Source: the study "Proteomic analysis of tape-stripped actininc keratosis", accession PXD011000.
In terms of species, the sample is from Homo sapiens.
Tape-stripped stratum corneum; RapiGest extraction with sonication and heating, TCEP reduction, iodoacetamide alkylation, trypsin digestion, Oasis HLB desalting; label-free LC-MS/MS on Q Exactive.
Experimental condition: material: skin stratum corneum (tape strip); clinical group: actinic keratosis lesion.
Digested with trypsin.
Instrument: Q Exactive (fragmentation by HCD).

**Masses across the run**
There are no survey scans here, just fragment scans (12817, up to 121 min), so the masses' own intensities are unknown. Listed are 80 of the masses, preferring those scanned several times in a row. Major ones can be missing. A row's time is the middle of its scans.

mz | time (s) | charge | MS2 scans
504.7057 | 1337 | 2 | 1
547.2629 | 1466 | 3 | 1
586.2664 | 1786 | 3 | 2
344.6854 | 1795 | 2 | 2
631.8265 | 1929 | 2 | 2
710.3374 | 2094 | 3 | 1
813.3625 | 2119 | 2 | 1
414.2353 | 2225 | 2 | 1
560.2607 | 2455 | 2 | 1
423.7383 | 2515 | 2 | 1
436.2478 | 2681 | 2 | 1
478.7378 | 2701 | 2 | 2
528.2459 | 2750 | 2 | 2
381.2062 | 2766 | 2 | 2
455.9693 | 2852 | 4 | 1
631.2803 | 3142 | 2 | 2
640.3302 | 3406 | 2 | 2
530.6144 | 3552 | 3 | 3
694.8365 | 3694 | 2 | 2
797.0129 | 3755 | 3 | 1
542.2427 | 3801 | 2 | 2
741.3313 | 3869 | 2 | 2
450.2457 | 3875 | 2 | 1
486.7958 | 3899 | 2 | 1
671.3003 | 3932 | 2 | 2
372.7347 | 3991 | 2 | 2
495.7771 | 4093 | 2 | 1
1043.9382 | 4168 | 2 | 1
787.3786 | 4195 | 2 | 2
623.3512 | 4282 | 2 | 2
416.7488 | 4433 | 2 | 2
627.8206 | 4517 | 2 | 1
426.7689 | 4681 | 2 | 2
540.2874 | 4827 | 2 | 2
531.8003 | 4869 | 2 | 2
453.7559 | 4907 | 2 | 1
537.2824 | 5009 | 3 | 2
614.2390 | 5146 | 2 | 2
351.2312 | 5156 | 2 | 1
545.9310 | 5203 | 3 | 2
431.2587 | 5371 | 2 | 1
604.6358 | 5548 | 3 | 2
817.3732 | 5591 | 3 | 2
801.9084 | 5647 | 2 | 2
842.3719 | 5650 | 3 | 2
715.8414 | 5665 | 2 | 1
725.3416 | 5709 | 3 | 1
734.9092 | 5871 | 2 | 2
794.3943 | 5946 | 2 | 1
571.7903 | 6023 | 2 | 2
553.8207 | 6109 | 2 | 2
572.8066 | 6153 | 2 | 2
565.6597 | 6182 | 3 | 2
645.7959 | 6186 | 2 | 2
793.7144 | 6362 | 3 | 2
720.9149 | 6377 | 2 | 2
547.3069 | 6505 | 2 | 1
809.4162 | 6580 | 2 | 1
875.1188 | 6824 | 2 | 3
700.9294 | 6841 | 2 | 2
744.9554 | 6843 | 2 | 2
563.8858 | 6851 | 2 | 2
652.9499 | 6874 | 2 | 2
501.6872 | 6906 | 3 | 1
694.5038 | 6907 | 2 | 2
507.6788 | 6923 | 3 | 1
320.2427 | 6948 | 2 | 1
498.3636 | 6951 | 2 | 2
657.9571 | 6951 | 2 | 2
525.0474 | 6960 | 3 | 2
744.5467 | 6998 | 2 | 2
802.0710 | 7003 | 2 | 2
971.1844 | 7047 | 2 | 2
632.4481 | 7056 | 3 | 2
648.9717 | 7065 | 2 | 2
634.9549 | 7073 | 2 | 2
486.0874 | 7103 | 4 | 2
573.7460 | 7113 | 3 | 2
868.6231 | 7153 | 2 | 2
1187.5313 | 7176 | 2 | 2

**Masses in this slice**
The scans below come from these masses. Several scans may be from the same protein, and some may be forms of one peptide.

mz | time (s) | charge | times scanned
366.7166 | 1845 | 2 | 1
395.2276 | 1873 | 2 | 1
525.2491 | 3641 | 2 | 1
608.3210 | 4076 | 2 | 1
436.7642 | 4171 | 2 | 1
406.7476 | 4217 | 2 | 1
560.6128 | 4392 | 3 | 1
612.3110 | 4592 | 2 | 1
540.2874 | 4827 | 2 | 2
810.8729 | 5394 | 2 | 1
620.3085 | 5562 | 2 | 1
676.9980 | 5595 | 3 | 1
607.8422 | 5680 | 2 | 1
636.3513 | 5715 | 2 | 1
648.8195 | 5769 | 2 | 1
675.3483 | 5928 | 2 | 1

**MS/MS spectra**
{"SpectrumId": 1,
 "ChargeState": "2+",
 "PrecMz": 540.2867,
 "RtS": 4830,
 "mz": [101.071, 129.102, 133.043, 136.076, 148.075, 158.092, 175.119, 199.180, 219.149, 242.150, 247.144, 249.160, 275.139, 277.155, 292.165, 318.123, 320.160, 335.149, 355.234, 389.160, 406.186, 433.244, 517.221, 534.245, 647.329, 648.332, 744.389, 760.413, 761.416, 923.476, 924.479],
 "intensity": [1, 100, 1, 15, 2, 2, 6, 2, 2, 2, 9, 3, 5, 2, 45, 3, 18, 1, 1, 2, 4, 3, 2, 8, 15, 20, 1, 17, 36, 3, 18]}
Peak assignments: 175.12 = y1, 335.15 = y2, 406.19 = y3, 534.25 = y4, 647.33 = y5, 760.41 = y6, 923.48 = y7, 320.16 = b2, 433.24 = b3, 158.09 = y1-NH3, 318.12 = y2-NH3, 389.16 = y3-NH3, 517.22 = y4-NH3, 129.10 = a1, 292.17 = a2, 242.15 = int. IQ, 249.16 = int. YI-CO, 277.16 = int. YI, 355.23 = int. IIQ, 101.07 = immonium Q, 133.04 = immonium C(cam), 136.08 = immonium Y
Possible peptides: {"[Carbamidomethyl]-VYIIQAC[Carbamidomethyl]R": 0.90}

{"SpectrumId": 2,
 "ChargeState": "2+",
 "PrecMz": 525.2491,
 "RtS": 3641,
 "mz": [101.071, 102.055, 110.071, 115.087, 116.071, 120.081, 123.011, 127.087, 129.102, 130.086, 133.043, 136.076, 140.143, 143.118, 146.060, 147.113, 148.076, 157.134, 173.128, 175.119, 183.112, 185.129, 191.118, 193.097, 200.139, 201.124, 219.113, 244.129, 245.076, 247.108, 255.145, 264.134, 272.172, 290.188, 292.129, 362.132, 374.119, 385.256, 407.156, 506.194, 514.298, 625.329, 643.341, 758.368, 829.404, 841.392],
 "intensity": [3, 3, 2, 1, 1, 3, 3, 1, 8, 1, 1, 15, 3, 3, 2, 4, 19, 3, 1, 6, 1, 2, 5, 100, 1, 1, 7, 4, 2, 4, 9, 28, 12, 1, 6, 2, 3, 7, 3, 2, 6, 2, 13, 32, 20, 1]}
Peak assignments: 175.12 = y1, 272.17 = y2, 385.26 = y3, 514.30 = y4, 643.34 = y5, 758.37 = y6, 829.40 = y7, 292.13 = b2, 407.16 = b3, 255.15 = y2-NH3, 625.33 = y5-H2O, 193.10 = a1, 264.13 = a2, 245.08 = int. DE, 374.12 = int. DEE, 102.06 = immonium E, 136.08 = immonium Y
Possible peptides: {"[Carbamidomethyl]-YADEEIPR": 0.85}

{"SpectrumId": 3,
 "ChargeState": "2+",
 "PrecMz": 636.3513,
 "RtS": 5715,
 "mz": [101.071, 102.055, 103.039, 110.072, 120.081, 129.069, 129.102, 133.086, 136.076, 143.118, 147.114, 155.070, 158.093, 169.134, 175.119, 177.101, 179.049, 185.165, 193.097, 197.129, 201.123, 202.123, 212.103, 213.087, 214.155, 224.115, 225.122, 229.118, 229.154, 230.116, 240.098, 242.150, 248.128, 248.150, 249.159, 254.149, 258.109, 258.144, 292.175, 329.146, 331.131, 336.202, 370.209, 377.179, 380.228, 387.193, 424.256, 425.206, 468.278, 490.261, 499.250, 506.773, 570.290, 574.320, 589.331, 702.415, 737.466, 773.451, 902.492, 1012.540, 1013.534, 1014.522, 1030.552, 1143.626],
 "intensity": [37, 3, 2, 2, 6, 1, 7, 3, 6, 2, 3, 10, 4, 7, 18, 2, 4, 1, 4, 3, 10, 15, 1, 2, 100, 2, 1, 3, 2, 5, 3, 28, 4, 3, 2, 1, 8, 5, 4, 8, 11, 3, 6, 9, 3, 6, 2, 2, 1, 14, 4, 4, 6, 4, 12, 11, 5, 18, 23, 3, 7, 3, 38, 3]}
Peak assignments: 175.12 = y1, 377.18 = y3, 490.26 = y4, 589.33 = y5, 702.42 = y6, 773.45 = y7, 902.49 = y8, 1030.55 = y9, 1143.63 = y10, 242.15 = b2, 370.21 = b3, 499.25 = b4, 570.29 = b5, 158.09 = y1-NH3, 1012.54 = y9-H2O, 1013.53 = y9-NH3, 506.77 = y9-H2O(2+), 101.07 = a1, 214.16 = a2, 201.12 = int. LS, 230.12 = int. QE-CO, 240.10 = int. QE-H2O, 258.11 = int. QE, 329.15 = int. QEA, 102.06 = immonium E
Possible peptides: {"[Carbamidomethyl]-ALQEALVLSDR": 0.80}

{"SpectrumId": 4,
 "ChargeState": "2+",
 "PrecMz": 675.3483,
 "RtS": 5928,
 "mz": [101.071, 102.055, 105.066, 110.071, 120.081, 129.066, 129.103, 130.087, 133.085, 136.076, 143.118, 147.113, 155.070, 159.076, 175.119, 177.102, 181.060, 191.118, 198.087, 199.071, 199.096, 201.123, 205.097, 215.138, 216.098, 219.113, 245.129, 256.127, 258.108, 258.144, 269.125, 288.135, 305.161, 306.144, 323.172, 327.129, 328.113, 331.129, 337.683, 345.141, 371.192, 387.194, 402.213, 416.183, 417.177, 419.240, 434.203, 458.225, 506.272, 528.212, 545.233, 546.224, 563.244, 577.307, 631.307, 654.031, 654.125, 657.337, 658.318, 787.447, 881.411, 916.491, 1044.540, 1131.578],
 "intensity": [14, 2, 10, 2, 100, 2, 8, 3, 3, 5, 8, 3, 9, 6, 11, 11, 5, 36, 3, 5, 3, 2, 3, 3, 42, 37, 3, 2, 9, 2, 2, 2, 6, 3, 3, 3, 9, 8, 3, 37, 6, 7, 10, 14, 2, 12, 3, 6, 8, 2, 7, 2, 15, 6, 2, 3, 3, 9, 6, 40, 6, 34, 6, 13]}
Peak assignments: 175.12 = y1, 419.24 = y3, 506.27 = y4, 577.31 = y5, 337.68 = y6(2+), 787.45 = y7, 916.49 = y8, 1044.54 = y9, 1131.58 = y10, 219.11 = b2, 306.14 = b3, 434.20 = b4, 563.24 = b5, 305.16 = y2-NH3, 402.21 = y3-NH3, 657.34 = y6-NH3, 288.14 = b3-H2O, 417.18 = b4-NH3, 545.23 = b5-H2O, 546.22 = b5-NH3, 658.32 = b6-H2O, 191.12 = a2, 159.08 = int. AS, 198.09 = int. SQ-H2O, 216.10 = int. SQ, 245.13 = int. PF, 256.13 = int. PAS, 258.11 = int. QE, 327.13 = int. SQE-H2O, 345.14 = int. SQE, 371.19 = int. QEI, 458.23 = int. SQEI, 101.07 = immonium Q, 102.06 = immonium E, 120.08 = immonium F
Possible peptides: {"FASQEIPASPFR": 0.99}

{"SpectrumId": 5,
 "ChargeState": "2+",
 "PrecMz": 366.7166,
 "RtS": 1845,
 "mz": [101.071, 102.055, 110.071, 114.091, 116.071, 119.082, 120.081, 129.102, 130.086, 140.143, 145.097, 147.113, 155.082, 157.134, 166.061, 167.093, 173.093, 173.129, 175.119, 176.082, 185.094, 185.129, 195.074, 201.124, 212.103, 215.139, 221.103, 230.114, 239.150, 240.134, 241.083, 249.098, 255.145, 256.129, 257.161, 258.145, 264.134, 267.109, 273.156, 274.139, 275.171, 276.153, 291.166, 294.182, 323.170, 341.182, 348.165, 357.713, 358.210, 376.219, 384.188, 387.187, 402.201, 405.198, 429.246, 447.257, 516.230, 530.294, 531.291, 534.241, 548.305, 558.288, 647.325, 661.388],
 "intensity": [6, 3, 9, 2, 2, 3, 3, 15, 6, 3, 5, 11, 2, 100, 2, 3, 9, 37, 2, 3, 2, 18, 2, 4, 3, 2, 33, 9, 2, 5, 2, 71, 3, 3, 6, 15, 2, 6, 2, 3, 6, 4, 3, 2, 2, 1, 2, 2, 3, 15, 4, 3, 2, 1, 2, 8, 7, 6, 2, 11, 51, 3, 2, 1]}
Peak assignments: 147.11 = y1, 275.17 = y3, 376.22 = y4, 447.26 = y5, 548.31 = y6, 185.13 = b2, 129.10 = y1-H2O, 130.09 = y1-NH3, 201.12 = y2-NH3, 257.16 = y3-H2O, 258.15 = y3-NH3, 358.21 = y4-H2O, 429.25 = y5-H2O, 530.29 = y6-H2O, 157.13 = a2, 357.71 = precursor-H2O(2+), 145.10 = int. AT-CO, 155.08 = int. AT-H2O, 173.09 = int. AT, 212.10 = int. ATG-H2O, 230.11 = int. ATG, 256.13 = int. TAT-H2O, 274.14 = int. TAT
Possible peptides: {"LATATGAK": 0.98}

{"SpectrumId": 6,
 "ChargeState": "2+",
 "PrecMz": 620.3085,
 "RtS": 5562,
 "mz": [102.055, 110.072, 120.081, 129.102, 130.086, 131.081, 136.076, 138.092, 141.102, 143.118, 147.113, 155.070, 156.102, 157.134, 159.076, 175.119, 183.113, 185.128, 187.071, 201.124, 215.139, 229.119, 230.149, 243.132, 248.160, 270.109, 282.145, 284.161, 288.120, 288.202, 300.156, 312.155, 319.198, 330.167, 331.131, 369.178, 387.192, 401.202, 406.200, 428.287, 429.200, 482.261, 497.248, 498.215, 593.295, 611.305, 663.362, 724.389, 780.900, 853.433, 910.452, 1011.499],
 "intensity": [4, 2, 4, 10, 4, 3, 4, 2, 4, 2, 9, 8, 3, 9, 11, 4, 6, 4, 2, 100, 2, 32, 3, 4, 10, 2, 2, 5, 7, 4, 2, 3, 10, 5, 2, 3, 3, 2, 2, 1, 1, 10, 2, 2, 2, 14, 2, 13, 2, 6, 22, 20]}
Peak assignments: 147.11 = y1, 248.16 = y2, 319.20 = y3, 482.26 = y4, 611.31 = y5, 724.39 = y6, 853.43 = y7, 910.45 = y8, 1011.50 = y9, 229.12 = b2, 330.17 = b3, 387.19 = b4, 129.10 = y1-H2O, 130.09 = y1-NH3, 230.15 = y2-H2O, 593.30 = y5-H2O, 497.25 = y9-H2O(2+), 312.16 = b3-H2O, 369.18 = b4-H2O, 201.12 = a2, 131.08 = int. TG-CO, 159.08 = int. TG, 187.07 = int. GE, 215.14 = int. LT, 243.13 = int. EL, 270.11 = int. TGE-H2O, 282.15 = int. GEL-H2O, 288.12 = int. TGE, 300.16 = int. GEL, 401.20 = int. LTGE, 406.20 = int. LEY, 429.20 = int. GELE, 102.06 = immonium E, 136.08 = immonium Y
Possible peptides: {"DLTGELEYATK": 0.99}

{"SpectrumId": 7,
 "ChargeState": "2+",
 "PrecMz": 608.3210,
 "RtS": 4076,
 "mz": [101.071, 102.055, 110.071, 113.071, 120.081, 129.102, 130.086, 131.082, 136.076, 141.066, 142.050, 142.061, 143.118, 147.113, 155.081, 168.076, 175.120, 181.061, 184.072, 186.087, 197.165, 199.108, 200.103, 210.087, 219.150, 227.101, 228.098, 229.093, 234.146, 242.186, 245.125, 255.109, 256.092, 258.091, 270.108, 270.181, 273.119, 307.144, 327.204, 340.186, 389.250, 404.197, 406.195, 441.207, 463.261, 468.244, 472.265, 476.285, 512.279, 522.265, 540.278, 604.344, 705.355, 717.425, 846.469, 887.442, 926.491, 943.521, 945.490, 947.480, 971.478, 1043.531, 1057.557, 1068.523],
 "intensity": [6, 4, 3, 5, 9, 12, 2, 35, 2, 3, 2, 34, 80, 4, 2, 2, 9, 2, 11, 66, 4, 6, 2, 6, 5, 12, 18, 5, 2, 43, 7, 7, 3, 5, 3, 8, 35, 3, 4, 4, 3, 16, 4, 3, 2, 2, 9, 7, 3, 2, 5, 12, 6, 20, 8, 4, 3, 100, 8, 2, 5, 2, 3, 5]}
Peak assignments: 175.12 = y1, 389.25 = y3, 476.29 = y4, 604.34 = y5, 717.43 = y6, 846.47 = y7, 943.52 = y8, 472.27 = y8(2+), 1057.56 = y9, 273.12 = b2, 926.49 = y8-NH3, 463.26 = y8-H2O(2+), 255.11 = b2-H2O, 256.09 = b2-NH3, 131.08 = a1, 245.13 = a2, 340.19 = int. PEI, 468.24 = int. PEIQ, 101.07 = immonium Q, 102.06 = immonium E
Possible peptides: {"[Carbamidomethyl]-TNPEIQSTLR": 0.75}

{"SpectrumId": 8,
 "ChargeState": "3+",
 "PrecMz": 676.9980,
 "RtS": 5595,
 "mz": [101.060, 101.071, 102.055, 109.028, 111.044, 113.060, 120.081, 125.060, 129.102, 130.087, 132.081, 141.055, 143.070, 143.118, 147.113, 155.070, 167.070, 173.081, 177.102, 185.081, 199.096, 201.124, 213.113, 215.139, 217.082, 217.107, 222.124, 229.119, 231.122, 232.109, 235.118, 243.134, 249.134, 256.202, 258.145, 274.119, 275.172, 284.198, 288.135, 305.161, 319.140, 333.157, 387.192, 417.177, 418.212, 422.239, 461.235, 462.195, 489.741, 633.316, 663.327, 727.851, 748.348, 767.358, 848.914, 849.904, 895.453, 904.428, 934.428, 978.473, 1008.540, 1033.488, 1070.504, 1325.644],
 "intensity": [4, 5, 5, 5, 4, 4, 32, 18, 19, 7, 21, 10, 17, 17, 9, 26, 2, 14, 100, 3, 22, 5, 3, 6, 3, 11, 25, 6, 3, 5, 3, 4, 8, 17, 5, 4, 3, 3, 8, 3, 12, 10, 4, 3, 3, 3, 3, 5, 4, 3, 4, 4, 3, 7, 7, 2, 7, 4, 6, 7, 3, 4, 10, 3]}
Peak assignments: 147.11 = y1, 275.17 = y2, 422.24 = y3, 767.36 = y6, 895.45 = y7, 1008.54 = y8, 1325.64 = y11, 663.33 = y11(2+), 727.85 = y12(2+), 848.91 = y14(2+), 333.16 = b2, 462.20 = b3, 129.10 = y1-H2O, 130.09 = y1-NH3, 258.15 = y2-NH3, 904.43 = y15-NH3(2+), 177.10 = a1, 305.16 = a2, 101.07 = immonium Q, 102.06 = immonium E, 120.08 = immonium F
Possible peptides: {"[Carbamidomethyl]-FQELESETLKSEEFQK": 0.70}

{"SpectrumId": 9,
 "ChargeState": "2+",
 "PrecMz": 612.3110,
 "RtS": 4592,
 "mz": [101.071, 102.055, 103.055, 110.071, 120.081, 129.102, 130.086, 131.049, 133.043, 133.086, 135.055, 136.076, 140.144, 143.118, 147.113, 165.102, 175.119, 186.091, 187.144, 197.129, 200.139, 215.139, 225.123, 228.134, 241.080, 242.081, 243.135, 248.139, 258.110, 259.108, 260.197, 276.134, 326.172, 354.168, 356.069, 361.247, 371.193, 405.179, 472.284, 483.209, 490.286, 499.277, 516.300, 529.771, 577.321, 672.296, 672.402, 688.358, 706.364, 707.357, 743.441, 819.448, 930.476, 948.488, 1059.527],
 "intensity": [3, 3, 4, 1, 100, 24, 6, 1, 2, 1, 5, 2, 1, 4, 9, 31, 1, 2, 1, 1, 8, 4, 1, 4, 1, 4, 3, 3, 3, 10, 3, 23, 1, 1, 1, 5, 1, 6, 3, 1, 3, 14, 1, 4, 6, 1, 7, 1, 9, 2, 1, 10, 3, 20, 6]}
Peak assignments: 147.11 = y1, 260.20 = y2, 361.25 = y3, 490.29 = y4, 577.32 = y5, 706.36 = y6, 819.45 = y7, 948.49 = y8, 276.13 = b2, 405.18 = b3, 129.10 = y1-H2O, 130.09 = y1-NH3, 472.28 = y4-H2O, 688.36 = y6-H2O, 930.48 = y8-H2O, 1059.53 = y9-NH3, 529.77 = y9-H2O(2+), 259.11 = b2-NH3, 248.14 = a2, 187.14 = int. TL-CO, 197.13 = int. TL-H2O, 215.14 = int. TL, 225.12 = int. EL-H2O, 243.14 = int. EL, 258.11 = int. QE, 371.19 = int. QEL, 101.07 = immonium Q, 102.06 = immonium E, 120.08 = immonium F
Possible peptides: {"FQELESETLK": 0.99}

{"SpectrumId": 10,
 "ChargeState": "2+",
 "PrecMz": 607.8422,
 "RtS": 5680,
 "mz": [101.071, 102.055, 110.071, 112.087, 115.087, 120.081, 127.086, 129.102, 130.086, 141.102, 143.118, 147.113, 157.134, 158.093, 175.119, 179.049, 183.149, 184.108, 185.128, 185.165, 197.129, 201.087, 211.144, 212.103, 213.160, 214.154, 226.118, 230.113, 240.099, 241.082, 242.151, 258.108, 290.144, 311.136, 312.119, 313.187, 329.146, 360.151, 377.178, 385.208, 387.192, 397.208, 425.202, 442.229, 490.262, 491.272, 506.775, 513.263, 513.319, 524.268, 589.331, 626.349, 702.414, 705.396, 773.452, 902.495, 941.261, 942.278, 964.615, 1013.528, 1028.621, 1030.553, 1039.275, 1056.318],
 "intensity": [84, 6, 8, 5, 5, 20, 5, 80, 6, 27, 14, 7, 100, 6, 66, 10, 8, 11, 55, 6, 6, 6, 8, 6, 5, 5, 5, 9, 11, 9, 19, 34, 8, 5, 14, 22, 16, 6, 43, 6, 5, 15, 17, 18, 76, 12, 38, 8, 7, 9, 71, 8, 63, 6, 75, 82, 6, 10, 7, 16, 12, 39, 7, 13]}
Peak assignments: 175.12 = y1, 290.14 = y2, 377.18 = y3, 490.26 = y4, 589.33 = y5, 702.41 = y6, 773.45 = y7, 902.50 = y8, 1030.55 = y9, 185.13 = b2, 313.19 = b3, 442.23 = b4, 513.26 = b5, 626.35 = b6, 158.09 = y1-NH3, 360.15 = y3-NH3, 1013.53 = y9-NH3, 506.78 = y9-H2O(2+), 425.20 = b4-NH3, 157.13 = a2, 185.17 = int. LV-CO, 201.09 = int. EA, 213.16 = int. LV, 214.15 = int. LQ-CO, 230.11 = int. QE-CO, 240.10 = int. QE-H2O, 242.15 = int. LQ, 258.11 = int. QE, 311.14 = int. QEA-H2O, 329.15 = int. QEA, 101.07 = immonium Q, 102.06 = immonium E, 112.09 = immonium R-NH3
Possible peptides: {"ALQEALVLSDR": 0.99}

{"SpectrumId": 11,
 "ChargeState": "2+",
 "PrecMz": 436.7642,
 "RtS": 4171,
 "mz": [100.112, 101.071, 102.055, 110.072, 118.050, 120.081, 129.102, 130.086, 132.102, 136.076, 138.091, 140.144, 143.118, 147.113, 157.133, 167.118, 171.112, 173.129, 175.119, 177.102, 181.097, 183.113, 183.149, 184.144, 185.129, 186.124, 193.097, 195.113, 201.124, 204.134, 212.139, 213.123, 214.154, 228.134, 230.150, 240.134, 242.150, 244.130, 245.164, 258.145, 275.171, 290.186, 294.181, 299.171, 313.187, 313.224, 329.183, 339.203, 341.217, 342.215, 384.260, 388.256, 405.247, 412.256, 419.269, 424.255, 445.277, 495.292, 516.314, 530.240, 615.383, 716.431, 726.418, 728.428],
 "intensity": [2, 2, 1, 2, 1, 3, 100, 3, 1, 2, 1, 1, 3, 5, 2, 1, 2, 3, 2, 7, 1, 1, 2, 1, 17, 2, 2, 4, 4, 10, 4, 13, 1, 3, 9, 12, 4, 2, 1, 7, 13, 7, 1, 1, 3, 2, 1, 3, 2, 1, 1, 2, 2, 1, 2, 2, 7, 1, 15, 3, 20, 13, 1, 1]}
Peak assignments: 147.11 = y1, 204.13 = y2, 275.17 = y3, 388.26 = y4, 445.28 = y5, 516.31 = y6, 615.38 = y7, 716.43 = y8, 258.15 = b2, 726.42 = b8, 130.09 = y1-NH3, 186.12 = y2-H2O, 240.13 = b2-H2O, 339.20 = b3-H2O, 129.10 = a1, 230.15 = a2, 143.12 = int. VA-CO, 157.13 = int. LA-CO, 171.11 = int. VA, 173.13 = int. TV-CO, 183.11 = int. TV-H2O, 185.13 = int. LA, 201.12 = int. TV, 228.13 = int. VAG, 242.15 = int. AGL, 299.17 = int. GLAG, 313.19 = int. AGLA, 329.18 = int. TVAG, 341.22 = int. VAGL
Possible peptides: {"[Carbamidomethyl]-VTVAGLAGK": 0.85}

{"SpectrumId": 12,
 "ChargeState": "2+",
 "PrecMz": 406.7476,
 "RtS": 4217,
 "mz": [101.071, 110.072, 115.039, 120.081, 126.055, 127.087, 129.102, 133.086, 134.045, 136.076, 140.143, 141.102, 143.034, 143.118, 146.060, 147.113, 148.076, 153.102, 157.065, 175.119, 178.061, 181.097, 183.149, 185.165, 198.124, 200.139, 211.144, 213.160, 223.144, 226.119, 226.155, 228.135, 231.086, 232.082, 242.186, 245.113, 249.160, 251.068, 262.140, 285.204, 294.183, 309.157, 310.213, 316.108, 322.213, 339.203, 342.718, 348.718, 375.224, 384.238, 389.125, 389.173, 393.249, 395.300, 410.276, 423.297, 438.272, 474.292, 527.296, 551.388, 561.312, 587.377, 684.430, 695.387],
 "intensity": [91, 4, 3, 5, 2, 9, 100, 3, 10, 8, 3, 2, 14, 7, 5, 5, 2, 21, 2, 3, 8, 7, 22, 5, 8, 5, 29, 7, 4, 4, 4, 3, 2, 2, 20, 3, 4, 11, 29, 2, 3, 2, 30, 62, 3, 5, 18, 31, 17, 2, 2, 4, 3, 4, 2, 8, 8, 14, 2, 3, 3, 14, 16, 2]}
Peak assignments: 134.05 = y1, 262.14 = y2, 375.22 = y3, 474.29 = y4, 587.38 = y5, 684.43 = y6, 342.72 = y6(2+), 226.12 = b2, 339.20 = b3, 438.27 = b4, 245.11 = y2-NH3, 101.07 = a1, 198.12 = a2, 410.28 = a4, 310.21 = int. PLV, 423.30 = int. PLVL, 551.39 = int. PLVLK
Possible peptides: {"[Carbamidomethyl]-APLVLKD": 0.90}

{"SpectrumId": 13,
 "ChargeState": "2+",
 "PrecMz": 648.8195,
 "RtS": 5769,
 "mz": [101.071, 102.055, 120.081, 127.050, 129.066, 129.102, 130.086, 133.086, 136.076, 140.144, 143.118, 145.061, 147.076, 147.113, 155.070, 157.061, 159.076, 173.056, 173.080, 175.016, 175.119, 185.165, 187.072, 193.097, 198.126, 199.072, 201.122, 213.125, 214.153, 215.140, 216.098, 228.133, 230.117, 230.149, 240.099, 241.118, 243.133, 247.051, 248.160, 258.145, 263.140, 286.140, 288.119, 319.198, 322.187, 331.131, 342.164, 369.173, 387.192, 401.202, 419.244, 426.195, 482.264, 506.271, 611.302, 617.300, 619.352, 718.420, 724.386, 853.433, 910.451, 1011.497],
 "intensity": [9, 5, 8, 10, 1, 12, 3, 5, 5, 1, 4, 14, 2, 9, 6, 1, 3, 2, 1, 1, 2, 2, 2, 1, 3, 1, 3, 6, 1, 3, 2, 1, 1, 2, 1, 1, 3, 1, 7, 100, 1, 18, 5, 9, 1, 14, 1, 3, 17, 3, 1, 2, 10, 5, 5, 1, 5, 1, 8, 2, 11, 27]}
Compared with scan 6, this peptide measures about 57.02 Da heavier. Shared peaks include scan 6's y2, y3, y4, y5, y6, y7, y8 and y9. Moved by the same mass: scan 6's b2 to 286.14.
Peak assignments: 147.11 = y1, 248.16 = y2, 319.20 = y3, 482.26 = y4, 611.30 = y5, 724.39 = y6, 853.43 = y7, 910.45 = y8, 1011.50 = y9, 173.06 = b1, 286.14 = b2, 129.10 = y1-H2O, 130.09 = y1-NH3, 230.15 = y2-H2O, 369.17 = b3-H2O, 426.20 = b4-H2O, 145.06 = a1, 258.15 = a2, 159.08 = int. TG, 187.07 = int. GE, 215.14 = int. LT, 243.13 = int. EL, 288.12 = int. TGE, 401.20 = int. LTGE, 102.06 = immonium E, 136.08 = immonium Y
Possible peptides: {"[Carbamidomethyl]-DLTGELEYATK": 0.85}

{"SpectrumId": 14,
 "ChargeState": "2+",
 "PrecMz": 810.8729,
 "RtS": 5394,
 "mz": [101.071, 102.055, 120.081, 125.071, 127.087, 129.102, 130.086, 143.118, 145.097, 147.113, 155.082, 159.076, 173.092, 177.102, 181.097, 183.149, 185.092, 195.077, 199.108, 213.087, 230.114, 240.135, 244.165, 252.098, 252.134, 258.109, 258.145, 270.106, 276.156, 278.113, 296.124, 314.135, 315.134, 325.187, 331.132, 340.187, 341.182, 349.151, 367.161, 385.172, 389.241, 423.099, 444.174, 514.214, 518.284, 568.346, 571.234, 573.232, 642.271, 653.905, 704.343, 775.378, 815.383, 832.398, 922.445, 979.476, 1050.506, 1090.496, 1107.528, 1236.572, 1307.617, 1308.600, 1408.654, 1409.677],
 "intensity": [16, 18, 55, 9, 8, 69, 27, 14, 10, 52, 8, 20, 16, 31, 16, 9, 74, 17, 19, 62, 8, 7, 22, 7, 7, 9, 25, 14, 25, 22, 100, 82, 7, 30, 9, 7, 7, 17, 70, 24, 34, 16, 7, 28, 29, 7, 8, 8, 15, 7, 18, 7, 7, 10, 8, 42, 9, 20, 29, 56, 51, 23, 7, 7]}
Peak assignments: 147.11 = y1, 276.16 = y2, 389.24 = y3, 518.28 = y4, 704.34 = y5, 832.40 = y6, 979.48 = y7, 1107.53 = y8, 1236.57 = y9, 1307.62 = y10, 1408.65 = y11, 213.09 = b2, 314.14 = b3, 385.17 = b4, 514.21 = b5, 642.27 = b6, 129.10 = y1-H2O, 130.09 = y1-NH3, 258.15 = y2-H2O, 815.38 = y6-NH3, 1090.50 = y8-NH3, 195.08 = b2-H2O, 296.12 = b3-H2O, 367.16 = b4-H2O, 185.09 = a2, 145.10 = int. TA-CO, 155.08 = int. TA-H2O, 173.09 = int. TA, 181.10 = int. PT-H2O, 199.11 = int. PT, 230.11 = int. EQ-CO, 258.11 = int. EQ, 444.17 = int. QE[Carbamidomethyl]E, 101.07 = immonium Q, 102.06 = immonium E, 120.08 = immonium F
Possible peptides: {"DPTAEQFQE[Carbamidomethyl]ELEK": 0.70}

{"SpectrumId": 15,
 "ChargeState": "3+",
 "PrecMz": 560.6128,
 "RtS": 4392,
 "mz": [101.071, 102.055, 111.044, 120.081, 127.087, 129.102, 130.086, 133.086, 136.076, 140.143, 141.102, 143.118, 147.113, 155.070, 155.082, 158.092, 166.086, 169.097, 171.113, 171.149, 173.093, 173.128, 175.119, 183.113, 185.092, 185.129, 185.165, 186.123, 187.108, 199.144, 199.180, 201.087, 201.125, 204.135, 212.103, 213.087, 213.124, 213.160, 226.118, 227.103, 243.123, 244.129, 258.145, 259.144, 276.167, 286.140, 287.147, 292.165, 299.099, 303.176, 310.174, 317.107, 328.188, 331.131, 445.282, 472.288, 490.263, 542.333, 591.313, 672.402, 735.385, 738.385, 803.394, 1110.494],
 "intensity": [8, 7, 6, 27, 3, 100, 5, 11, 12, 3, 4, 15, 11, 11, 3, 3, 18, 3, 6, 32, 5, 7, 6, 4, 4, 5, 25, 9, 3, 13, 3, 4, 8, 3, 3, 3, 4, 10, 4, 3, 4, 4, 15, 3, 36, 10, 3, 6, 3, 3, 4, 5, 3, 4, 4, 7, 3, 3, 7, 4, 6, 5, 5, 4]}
Peak assignments: 175.12 = y1, 276.17 = y2, 490.26 = y4, 591.31 = y5, 738.39 = y6, 286.14 = b2, 158.09 = y1-NH3, 259.14 = y2-NH3, 129.10 = a1, 258.15 = a2, 101.07 = immonium Q, 102.06 = immonium E, 120.08 = immonium F
Possible peptides: {"[Carbamidomethyl]-VEVGKDQEFTVDTR": 0.70}

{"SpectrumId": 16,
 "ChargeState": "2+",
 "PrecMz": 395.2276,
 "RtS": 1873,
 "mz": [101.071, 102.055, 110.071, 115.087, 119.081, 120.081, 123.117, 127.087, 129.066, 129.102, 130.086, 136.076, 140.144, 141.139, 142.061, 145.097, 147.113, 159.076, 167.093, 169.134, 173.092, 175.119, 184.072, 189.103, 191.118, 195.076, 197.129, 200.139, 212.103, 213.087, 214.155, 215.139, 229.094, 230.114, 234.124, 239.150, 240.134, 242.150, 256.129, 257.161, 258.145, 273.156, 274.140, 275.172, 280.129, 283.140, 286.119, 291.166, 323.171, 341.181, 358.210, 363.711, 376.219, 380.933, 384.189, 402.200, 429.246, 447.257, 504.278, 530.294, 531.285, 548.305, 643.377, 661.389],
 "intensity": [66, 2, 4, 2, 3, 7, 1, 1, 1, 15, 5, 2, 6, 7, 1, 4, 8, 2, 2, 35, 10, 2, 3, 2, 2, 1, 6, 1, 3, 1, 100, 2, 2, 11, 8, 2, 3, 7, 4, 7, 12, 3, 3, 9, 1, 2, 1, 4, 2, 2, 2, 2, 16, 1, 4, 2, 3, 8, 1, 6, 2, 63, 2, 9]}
Against scan 5, this peptide measures about 57.02 Da heavier. The peaks in common include scan 5's y1, y3, y4, y5 and y6. Shifted by that mass: that scan's b2 to 242.15.
Peak assignments: 147.11 = y1, 275.17 = y3, 376.22 = y4, 447.26 = y5, 548.31 = y6, 242.15 = b2, 129.10 = y1-H2O, 130.09 = y1-NH3, 200.14 = y2-H2O, 257.16 = y3-H2O, 258.15 = y3-NH3, 358.21 = y4-H2O, 429.25 = y5-H2O, 530.29 = y6-H2O, 214.16 = a2, 101.07 = int. GA-CO, 129.07 = int. GA, 145.10 = int. AT-CO, 159.08 = int. TG, 173.09 = int. AT, 212.10 = int. ATG-H2O, 230.11 = int. ATG, 256.13 = int. TAT-H2O, 274.14 = int. TAT
Possible peptides: {"[Carbamidomethyl]-LATATGAK": 0.70}

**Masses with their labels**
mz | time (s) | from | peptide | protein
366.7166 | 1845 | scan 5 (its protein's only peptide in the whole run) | LATATGAK | WDR11 (rests on one peptide)
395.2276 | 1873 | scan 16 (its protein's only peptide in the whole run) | [Carbamidomethyl]-LATATGAK (uncertain) | WDR11, if the peptide is right (rests on one peptide)
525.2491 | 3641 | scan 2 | [Carbamidomethyl]-YADEEIPR | FLNB
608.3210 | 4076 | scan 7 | [Carbamidomethyl]-TNPEIQSTLR (uncertain) | CASP14, if the peptide is right
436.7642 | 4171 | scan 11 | [Carbamidomethyl]-VTVAGLAGK | PARK7
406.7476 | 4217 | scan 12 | [Carbamidomethyl]-APLVLKD | PARK7
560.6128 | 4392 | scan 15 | [Carbamidomethyl]-VEVGKDQEFTVDTR (uncertain) | FLNB, if the peptide is right
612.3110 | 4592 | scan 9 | FQELESETLK | ACP3
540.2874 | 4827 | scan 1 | [Carbamidomethyl]-VYIIQAC[Carbamidomethyl]R | CASP14
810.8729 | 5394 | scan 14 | DPTAEQFQE[Carbamidomethyl]ELEK (uncertain) | CASP14, if the peptide is right
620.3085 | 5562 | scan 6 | DLTGELEYATK | PITHD1
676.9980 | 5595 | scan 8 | [Carbamidomethyl]-FQELESETLKSEEFQK (uncertain) | ACP3, if the peptide is right
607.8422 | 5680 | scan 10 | ALQEALVLSDR | TYMP
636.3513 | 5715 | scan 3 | [Carbamidomethyl]-ALQEALVLSDR (uncertain) | TYMP, if the peptide is right
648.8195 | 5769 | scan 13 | [Carbamidomethyl]-DLTGELEYATK | PITHD1
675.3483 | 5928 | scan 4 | FASQEIPASPFR | FLNB

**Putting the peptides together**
- Scans 2 and 4: 2 peptides of Filamin-B (FLNB, O75369). These scans cover residues 825-836 and 1497-1504 of its 2602 residues. Scan 15 may belong here too.
- Scans 11 and 12: 2 peptides of Parkinson disease protein 7 (PARK7, Q99497). These scans cover residues 33-41 and 183-189 of its 189 residues.